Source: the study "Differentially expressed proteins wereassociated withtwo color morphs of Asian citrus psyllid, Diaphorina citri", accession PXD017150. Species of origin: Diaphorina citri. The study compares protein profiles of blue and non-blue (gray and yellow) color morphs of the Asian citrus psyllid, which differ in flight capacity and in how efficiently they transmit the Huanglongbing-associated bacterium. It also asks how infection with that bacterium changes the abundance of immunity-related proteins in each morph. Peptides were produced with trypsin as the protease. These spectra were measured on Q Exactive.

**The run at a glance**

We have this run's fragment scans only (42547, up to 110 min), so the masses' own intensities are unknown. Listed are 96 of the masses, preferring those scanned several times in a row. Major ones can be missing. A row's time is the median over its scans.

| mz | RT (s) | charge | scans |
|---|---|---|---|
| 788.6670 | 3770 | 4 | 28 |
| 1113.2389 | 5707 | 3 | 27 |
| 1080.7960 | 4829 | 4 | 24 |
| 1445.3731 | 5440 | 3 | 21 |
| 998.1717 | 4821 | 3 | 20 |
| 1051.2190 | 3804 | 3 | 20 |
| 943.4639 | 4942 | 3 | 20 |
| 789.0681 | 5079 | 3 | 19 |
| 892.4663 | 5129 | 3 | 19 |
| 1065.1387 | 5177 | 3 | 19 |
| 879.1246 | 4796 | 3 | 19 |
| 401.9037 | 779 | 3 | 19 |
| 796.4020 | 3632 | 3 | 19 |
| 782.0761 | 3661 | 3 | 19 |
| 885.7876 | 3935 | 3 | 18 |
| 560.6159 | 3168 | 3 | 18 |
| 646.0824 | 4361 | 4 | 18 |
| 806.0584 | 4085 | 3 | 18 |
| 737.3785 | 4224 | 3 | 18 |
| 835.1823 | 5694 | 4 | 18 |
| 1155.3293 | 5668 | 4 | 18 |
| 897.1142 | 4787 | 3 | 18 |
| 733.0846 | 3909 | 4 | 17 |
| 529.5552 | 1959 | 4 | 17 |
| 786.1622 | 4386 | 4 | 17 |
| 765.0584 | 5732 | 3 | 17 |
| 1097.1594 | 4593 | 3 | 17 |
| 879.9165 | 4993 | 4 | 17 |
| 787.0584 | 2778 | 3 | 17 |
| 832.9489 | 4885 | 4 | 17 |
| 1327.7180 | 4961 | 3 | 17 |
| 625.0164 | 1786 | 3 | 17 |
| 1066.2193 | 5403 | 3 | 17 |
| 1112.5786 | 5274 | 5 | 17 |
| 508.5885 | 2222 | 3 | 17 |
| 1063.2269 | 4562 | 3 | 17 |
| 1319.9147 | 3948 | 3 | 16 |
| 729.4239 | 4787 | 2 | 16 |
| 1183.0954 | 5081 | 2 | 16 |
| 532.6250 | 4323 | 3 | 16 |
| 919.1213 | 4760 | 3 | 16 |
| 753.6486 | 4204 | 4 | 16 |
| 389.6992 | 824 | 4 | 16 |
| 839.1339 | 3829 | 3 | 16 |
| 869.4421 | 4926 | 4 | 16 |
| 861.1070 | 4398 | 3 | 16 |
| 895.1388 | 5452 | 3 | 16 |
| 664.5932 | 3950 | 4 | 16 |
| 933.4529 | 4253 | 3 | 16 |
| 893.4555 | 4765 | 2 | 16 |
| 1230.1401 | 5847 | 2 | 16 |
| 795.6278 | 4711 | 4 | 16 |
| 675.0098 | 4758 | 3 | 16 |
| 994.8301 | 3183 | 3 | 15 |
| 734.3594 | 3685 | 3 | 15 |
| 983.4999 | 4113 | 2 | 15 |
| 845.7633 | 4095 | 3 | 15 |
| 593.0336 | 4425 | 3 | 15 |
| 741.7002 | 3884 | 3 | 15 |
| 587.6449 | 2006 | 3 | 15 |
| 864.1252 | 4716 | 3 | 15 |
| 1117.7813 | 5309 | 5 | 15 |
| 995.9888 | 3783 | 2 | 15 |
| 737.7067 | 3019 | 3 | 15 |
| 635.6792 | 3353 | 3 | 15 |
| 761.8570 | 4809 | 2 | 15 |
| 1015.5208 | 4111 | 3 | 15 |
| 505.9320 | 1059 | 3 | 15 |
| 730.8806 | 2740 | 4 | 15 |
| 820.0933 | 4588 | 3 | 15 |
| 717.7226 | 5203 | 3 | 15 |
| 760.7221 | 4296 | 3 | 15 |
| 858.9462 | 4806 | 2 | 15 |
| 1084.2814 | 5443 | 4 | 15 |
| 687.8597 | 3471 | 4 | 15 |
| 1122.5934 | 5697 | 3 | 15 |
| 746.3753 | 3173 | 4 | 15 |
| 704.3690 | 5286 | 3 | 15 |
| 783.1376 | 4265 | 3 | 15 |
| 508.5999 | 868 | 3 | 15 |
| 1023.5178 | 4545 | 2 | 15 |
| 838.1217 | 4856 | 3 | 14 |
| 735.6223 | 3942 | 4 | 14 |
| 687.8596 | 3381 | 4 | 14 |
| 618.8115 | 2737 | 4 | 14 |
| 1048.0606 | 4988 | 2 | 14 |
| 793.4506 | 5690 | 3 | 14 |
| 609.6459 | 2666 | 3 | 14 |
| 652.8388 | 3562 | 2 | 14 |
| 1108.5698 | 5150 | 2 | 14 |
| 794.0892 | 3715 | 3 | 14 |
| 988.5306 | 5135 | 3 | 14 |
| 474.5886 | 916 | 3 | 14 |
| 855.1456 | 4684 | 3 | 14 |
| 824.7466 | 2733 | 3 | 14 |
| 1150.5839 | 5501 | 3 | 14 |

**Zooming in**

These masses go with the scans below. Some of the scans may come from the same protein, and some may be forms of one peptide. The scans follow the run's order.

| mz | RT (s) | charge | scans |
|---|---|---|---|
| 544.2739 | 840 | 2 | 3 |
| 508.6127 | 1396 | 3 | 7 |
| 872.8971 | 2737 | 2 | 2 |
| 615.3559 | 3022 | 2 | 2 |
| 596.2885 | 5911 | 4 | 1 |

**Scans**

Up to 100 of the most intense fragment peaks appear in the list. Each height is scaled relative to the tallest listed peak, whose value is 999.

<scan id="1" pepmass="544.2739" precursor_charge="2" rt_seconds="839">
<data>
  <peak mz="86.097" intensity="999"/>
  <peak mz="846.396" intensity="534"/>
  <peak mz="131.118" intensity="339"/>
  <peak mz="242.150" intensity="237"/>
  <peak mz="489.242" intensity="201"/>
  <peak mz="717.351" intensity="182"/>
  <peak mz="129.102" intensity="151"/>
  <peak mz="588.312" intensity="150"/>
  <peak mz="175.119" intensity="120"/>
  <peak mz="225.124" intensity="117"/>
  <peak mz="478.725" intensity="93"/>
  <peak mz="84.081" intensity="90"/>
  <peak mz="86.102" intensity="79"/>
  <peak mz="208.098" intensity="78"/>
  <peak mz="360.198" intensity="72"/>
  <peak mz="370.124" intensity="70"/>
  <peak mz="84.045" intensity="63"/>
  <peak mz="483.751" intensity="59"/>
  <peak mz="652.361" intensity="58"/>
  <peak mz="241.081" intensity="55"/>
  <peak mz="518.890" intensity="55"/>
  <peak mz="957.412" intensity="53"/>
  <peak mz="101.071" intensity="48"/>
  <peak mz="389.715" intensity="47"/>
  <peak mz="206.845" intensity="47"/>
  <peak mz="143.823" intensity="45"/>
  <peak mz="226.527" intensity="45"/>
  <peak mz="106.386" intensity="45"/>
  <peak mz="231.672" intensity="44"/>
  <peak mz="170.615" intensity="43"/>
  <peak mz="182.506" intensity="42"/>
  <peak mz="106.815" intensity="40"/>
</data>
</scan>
Matched peaks: {"175.119": "y1 +R", "360.198": "y3 +NA", "489.242": "y4 +E", "588.312": "y5 +V", "717.351": "y6 +E", "846.396": "y7 +E", "242.150": "b2 +LQ", "478.725": "y8-H2O++", "225.124": "b2-NH3", "84.045": "imm(E-H2O)", "86.097": "imm(L/I)", "101.071": "imm(Q)"}
Rank 1: LQEEVENAR [0.99]

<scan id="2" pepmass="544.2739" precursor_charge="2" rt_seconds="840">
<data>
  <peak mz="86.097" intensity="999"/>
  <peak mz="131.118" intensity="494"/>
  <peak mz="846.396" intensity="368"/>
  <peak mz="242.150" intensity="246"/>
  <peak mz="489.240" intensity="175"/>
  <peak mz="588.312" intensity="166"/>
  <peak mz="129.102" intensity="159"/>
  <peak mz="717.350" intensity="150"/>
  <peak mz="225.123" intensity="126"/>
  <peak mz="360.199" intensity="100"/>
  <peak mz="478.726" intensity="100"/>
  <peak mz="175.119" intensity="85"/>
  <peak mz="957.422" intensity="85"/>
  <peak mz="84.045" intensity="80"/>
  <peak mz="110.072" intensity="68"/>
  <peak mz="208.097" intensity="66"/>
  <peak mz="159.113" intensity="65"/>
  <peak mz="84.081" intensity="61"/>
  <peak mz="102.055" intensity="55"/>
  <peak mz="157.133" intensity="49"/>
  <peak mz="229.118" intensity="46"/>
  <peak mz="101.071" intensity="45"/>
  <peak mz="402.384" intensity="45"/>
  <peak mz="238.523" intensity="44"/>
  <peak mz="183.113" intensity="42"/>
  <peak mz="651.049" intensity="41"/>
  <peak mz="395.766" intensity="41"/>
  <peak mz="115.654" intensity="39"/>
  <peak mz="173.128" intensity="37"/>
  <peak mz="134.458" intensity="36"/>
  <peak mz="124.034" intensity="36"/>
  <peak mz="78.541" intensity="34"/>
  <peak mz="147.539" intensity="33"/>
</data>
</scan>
Same precursor as scan 1 and at about the same time. Recurring here: scan 1's b2, y1, y3, y4, y5, y6 and y7.
Matched peaks: {"175.119": "y1 +R", "360.199": "y3 +NA", "489.240": "y4 +E", "588.312": "y5 +V", "717.350": "y6 +E", "846.396": "y7 +E", "242.150": "b2 +LQ", "957.422": "y8-NH3", "478.726": "y8-H2O++", "225.123": "b2-NH3", "229.118": "EV internal", "84.045": "imm(E-H2O)", "86.097": "imm(L/I)", "101.071": "imm(Q)", "102.055": "imm(E)"}
Rank 1: LQEEVENAR [0.99]

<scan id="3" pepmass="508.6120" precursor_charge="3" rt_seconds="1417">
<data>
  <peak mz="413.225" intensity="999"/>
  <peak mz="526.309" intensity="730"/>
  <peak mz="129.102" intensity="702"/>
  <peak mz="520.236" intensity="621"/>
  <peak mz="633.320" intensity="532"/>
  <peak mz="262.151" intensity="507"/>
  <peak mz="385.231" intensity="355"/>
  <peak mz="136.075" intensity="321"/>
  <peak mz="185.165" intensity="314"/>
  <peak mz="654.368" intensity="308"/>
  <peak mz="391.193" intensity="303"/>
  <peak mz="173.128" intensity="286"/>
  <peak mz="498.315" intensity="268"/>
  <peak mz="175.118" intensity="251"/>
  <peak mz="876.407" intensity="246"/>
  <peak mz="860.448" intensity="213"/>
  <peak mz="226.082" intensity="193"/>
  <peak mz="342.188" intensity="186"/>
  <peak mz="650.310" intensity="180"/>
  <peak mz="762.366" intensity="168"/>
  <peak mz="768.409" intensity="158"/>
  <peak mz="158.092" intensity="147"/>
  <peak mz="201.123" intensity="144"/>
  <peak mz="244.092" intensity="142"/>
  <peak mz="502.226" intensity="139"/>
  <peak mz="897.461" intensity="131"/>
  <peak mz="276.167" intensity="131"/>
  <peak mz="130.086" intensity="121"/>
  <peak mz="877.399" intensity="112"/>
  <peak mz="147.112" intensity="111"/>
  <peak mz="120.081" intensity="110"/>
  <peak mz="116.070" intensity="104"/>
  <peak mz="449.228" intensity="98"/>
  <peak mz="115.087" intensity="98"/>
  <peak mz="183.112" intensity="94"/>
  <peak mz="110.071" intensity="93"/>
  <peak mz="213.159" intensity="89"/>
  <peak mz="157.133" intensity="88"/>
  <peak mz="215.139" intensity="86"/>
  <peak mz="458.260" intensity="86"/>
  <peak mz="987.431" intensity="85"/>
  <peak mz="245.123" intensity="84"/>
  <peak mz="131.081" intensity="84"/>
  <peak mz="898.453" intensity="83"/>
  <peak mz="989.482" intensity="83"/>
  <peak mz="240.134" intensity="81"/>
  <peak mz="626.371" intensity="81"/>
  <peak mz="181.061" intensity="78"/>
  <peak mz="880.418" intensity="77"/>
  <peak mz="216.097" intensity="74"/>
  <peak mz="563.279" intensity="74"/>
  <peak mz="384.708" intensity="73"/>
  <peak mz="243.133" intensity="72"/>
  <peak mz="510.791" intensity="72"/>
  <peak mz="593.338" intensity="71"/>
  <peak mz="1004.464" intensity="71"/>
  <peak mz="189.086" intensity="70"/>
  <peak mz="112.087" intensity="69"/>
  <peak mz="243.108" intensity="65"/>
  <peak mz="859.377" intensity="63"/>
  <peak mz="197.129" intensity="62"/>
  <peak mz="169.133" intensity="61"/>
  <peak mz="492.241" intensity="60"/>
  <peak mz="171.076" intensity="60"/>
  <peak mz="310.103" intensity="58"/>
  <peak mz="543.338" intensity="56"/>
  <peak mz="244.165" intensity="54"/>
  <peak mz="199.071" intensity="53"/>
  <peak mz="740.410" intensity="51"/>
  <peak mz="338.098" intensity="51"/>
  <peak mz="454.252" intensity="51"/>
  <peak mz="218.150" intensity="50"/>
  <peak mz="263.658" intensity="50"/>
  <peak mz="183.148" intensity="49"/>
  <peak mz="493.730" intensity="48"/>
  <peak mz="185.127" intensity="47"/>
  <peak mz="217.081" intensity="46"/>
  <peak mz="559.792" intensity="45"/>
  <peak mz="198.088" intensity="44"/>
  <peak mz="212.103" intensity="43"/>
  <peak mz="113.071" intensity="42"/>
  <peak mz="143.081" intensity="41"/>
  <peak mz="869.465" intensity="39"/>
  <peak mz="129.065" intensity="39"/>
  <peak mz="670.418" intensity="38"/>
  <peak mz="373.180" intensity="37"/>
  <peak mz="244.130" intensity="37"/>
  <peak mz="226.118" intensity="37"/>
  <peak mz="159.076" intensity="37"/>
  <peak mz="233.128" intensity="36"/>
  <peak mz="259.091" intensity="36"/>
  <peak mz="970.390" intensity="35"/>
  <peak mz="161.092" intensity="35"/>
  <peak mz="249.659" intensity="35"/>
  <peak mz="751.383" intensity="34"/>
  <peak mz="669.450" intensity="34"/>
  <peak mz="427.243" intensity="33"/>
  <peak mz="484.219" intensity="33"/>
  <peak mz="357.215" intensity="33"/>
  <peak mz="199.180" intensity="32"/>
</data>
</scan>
Matched peaks: no ion series assigned
Rank 1: unassigned

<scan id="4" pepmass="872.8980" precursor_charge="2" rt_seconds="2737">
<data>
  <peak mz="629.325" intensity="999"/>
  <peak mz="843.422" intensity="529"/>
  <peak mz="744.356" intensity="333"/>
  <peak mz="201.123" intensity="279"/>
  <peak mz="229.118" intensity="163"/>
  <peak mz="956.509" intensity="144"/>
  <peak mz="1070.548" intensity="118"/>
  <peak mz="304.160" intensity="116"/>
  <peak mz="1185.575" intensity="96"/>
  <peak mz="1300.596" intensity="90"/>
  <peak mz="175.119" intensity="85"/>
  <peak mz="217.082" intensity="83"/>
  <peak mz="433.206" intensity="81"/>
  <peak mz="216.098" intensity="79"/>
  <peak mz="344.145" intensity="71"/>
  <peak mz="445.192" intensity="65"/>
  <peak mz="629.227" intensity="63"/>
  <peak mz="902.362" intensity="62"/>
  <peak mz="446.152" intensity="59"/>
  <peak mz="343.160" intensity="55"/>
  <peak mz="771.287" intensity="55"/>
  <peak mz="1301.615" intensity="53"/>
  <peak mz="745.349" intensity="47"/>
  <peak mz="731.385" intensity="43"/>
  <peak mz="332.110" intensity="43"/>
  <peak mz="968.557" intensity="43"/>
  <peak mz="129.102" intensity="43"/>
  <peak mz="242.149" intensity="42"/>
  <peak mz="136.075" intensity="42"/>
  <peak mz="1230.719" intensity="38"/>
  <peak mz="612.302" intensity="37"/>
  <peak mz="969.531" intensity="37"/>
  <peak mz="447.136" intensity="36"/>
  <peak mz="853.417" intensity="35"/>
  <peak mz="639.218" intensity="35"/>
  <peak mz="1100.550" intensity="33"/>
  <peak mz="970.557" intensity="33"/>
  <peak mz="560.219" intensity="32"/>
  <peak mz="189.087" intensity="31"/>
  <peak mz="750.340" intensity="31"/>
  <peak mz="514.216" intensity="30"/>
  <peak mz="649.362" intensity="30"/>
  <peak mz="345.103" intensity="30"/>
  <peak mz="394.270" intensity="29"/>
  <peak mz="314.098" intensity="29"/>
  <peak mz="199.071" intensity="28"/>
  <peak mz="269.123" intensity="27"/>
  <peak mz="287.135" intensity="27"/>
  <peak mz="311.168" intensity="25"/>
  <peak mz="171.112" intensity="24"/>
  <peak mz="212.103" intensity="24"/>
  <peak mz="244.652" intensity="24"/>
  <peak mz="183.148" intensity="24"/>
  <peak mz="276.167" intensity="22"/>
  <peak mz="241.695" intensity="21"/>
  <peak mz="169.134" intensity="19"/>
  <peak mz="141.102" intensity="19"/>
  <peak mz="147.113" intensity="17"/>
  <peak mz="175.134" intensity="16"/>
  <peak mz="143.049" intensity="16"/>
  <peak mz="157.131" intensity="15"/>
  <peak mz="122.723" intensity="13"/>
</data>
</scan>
Matched peaks: {"175.119": "y1 +R", "304.160": "y2 +E", "433.206": "y3 +E", "629.325": "y5 +PV", "744.356": "y6 +D", "843.422": "y7 +V", "956.509": "y8 +I", "1070.548": "y9 +N", "1185.575": "y10 +D", "1300.596": "y11 +D", "229.118": "b2 +DL", "344.145": "b3 +D", "445.192": "b4 +T", "560.219": "b5 +D", "287.135": "y2-NH3", "612.302": "y5-NH3", "771.287": "b7-H2O", "201.123": "a2", "189.087": "DT-CO internal", "199.071": "DT-H2O internal", "217.082": "DT internal", "314.098": "DTD-H2O internal", "332.110": "DTD internal", "343.160": "DNI internal", "345.103": "DDN internal", "446.152": "TDDN internal", "447.136": "DTDD internal"}
Rank 1: DLDTDDNIVDPVEER [0.99]

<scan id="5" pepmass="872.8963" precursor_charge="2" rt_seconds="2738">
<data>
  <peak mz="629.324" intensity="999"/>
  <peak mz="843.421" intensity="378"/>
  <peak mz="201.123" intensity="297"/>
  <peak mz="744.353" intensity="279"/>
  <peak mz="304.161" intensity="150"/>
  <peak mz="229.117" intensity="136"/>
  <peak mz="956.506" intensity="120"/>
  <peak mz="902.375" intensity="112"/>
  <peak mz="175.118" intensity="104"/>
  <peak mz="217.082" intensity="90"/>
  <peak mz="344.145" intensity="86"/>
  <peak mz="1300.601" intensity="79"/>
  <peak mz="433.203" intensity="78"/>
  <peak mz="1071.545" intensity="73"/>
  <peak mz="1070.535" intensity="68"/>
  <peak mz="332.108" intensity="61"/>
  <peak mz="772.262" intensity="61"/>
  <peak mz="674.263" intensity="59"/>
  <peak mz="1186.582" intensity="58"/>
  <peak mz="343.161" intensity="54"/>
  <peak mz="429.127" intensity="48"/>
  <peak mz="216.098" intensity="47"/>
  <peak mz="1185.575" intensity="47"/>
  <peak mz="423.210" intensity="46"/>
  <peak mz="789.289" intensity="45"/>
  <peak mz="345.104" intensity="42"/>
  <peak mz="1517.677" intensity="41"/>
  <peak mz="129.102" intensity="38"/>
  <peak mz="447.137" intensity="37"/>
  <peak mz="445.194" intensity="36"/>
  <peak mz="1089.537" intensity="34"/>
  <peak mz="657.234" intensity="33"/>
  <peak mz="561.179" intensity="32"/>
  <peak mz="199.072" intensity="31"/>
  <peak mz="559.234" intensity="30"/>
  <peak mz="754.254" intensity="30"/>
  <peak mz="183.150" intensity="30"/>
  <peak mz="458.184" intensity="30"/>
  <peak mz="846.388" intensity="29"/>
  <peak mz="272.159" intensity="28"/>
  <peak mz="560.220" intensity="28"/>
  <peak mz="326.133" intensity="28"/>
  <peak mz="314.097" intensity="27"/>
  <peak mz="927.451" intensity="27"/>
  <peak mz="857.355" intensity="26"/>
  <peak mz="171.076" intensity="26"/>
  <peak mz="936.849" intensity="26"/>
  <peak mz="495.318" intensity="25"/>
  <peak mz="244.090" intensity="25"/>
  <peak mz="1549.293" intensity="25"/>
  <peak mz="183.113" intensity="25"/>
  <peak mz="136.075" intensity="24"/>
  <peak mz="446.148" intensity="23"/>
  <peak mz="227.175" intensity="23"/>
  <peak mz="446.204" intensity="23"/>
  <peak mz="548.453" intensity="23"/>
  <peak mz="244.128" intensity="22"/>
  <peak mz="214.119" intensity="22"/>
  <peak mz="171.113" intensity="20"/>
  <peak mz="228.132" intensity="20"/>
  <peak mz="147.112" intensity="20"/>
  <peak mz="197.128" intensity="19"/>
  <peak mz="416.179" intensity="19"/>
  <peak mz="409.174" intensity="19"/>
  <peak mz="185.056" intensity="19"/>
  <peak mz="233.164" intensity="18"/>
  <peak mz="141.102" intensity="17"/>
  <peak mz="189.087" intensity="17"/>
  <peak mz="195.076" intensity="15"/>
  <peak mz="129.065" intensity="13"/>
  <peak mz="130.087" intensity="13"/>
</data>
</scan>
Same precursor as scan 4 and at about the same time. Recurring here: scan 4's y2, y3, y5, y6, y7, y8, y10 and y11.
Matched peaks: {"175.118": "y1 +R", "304.161": "y2 +E", "433.203": "y3 +E", "629.324": "y5 +PV", "744.353": "y6 +D", "843.421": "y7 +V", "956.506": "y8 +I", "1185.575": "y10 +DN", "1300.601": "y11 +D", "229.117": "b2 +DL", "344.145": "b3 +D", "445.194": "b4 +T", "560.220": "b5 +D", "789.289": "b7 +DN", "902.375": "b8 +I", "416.179": "y3-NH3", "326.133": "b3-H2O", "657.234": "b6-H2O", "772.262": "b7-NH3", "201.123": "a2", "189.087": "DT-CO internal", "197.128": "PV internal", "199.072": "DT-H2O internal", "217.082": "DT internal", "228.132": "NI internal", "314.097": "DTD-H2O internal", "332.108": "DTD internal", "343.161": "DNI internal", "345.104": "DDN internal", "446.148": "TDDN internal", "447.137": "DTDD internal", "458.184": "DDNI internal", "1186.582": "y10 M+1"}
Rank 1: DLDTDDNIVDPVEER [0.99]

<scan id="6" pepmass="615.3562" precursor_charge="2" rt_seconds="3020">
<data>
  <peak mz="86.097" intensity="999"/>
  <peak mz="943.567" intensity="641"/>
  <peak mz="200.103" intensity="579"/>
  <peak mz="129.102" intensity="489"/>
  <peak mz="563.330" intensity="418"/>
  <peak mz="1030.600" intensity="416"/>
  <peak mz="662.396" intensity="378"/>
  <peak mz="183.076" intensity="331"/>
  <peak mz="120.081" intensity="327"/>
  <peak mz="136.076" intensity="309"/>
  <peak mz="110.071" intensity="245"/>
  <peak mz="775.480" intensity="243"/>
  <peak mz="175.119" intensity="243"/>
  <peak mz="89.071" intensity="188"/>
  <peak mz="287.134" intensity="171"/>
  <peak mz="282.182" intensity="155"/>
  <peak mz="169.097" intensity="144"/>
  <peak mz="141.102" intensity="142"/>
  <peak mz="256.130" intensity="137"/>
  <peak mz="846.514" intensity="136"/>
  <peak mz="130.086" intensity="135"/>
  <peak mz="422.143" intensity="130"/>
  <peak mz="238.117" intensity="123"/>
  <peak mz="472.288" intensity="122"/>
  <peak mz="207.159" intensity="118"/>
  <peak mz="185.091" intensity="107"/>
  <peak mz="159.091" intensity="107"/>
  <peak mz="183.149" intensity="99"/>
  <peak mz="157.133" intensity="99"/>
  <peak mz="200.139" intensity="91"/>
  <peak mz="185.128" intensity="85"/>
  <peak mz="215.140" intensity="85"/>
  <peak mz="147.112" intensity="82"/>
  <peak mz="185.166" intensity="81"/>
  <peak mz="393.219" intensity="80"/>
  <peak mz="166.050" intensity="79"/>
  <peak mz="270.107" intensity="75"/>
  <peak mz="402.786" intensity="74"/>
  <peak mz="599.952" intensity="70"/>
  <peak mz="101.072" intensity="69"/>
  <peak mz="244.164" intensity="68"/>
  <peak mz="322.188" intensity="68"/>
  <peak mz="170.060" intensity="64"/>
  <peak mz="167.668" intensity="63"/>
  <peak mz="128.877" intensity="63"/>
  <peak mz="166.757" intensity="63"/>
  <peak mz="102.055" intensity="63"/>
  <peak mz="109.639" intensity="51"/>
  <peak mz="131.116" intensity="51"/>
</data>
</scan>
Matched peaks: {"175.119": "y1 +R", "322.188": "y2 +F", "393.219": "y3 +A", "563.330": "y5 +GL", "662.396": "y6 +V", "775.480": "y7 +L", "846.514": "y8 +A", "943.567": "y9 +P", "472.288": "y9++", "1030.600": "y10 +S", "200.103": "b2 +AQ", "287.134": "b3 +S", "183.076": "b2-NH3", "270.107": "b3-NH3", "141.102": "PA-CO internal", "157.133": "AL-CO internal", "169.097": "PA internal", "185.091": "SP internal", "185.128": "AL internal", "238.117": "SPA-H2O internal", "256.130": "SPA internal", "282.182": "PAL internal", "86.097": "imm(L/I)", "101.072": "imm(Q)", "120.081": "imm(F)"}
Rank 1: AQSPALVGLAFR [0.99]

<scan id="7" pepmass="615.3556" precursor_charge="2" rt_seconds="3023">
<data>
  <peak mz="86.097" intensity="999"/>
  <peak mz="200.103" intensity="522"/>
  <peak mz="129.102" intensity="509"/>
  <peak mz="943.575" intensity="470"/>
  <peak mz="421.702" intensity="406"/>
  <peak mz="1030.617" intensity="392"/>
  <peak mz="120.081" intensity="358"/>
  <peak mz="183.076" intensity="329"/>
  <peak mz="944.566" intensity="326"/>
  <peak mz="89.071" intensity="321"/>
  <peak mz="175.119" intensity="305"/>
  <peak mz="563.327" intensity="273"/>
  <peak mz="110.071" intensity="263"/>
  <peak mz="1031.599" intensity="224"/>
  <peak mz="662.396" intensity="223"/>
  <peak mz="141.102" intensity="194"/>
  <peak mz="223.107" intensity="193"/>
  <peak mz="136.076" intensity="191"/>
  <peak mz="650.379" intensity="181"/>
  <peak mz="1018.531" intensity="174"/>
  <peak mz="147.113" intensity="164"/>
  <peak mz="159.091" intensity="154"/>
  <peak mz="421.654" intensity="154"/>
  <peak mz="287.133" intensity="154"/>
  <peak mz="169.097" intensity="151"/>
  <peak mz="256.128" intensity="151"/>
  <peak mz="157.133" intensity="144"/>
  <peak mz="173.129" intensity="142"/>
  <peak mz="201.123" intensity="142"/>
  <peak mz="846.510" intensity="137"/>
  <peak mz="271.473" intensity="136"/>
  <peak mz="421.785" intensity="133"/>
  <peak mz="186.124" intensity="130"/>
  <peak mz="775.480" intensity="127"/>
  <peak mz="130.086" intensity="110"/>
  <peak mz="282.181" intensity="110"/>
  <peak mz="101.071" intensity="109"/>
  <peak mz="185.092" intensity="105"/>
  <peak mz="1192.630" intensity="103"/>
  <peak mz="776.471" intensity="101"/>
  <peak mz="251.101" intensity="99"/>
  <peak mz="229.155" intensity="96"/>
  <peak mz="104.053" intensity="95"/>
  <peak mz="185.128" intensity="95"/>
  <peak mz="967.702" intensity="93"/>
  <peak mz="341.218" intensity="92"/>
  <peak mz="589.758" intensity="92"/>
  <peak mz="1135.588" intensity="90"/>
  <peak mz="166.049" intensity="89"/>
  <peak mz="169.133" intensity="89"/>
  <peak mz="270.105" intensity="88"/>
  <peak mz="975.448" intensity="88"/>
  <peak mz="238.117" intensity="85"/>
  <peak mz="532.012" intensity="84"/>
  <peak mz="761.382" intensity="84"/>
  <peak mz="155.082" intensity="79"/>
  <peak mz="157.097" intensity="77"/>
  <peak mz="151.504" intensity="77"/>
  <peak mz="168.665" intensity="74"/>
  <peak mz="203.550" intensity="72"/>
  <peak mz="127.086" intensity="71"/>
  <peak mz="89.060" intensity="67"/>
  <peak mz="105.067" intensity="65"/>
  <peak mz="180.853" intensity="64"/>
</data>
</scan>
The same precursor as scan 6 and at about the same time. Shared peaks include scan 6's b3, y1, y5, y6, y7, y8, y9 and y10.
Matched peaks: {"175.119": "y1 +R", "563.327": "y5", "662.396": "y6 +V", "775.480": "y7 +L", "846.510": "y8 +A", "943.575": "y9 +P", "1030.617": "y10 +S", "200.103": "b2 +AQ", "287.133": "b3 +S", "183.076": "b2-NH3", "270.105": "b3-NH3", "238.117": "SPA-H2O internal", "256.128": "SPA internal", "282.181": "PAL internal", "341.218": "ALVG internal", "86.097": "imm(L/I)", "101.071": "imm(Q)", "120.081": "imm(F)"}
Rank 1: AQSPALVGLAFR [0.99]

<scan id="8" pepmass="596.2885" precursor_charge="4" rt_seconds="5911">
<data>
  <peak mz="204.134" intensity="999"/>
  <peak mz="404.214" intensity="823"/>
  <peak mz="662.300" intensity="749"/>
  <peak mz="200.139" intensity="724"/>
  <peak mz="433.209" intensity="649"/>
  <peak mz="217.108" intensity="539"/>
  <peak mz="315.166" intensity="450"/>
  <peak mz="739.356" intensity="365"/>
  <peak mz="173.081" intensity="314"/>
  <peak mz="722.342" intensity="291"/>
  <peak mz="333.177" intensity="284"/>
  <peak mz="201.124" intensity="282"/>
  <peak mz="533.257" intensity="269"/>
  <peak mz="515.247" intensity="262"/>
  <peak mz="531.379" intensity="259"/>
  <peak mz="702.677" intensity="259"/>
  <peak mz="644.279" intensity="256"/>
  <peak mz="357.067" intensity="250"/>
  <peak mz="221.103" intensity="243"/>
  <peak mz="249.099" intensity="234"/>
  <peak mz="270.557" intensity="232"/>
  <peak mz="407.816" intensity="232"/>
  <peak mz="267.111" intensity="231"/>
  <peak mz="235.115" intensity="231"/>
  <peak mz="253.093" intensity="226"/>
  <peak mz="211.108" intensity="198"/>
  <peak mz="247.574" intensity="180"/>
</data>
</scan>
Matched peaks: no ion series assigned
Rank 1: unassigned
Several fragments fit a peptide of similar m/z: NLEHDIDNIREQLEEEAEGK (4+), giving y2 204.134, y3 333.177, y4 404.214, y5 533.257, y6 662.300, b6 722.342

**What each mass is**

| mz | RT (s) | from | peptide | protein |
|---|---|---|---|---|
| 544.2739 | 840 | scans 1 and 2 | LQEEVENAR | Moesin/ezrin/radixin homolog 1 (A0A3Q0JIE0) |
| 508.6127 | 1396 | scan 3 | unknown | - |
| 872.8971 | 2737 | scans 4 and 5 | DLDTDDNIVDPVEER | Moesin/ezrin/radixin homolog 1 (A0A3Q0JIE0) |
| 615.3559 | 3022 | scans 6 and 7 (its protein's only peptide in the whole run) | AQSPALVGLAFR | Elongin-B (A0A1S3D0Q7) (rests on one peptide) |
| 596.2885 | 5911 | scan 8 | unknown | - |

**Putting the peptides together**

- Scans 1, 2, 4 and 5: 2 peptides of Moesin/ezrin/radixin homolog 1 (LOC103519093, A0A3Q0JIE0). These scans cover residues 47-55 and 100-114 of its 183 residues.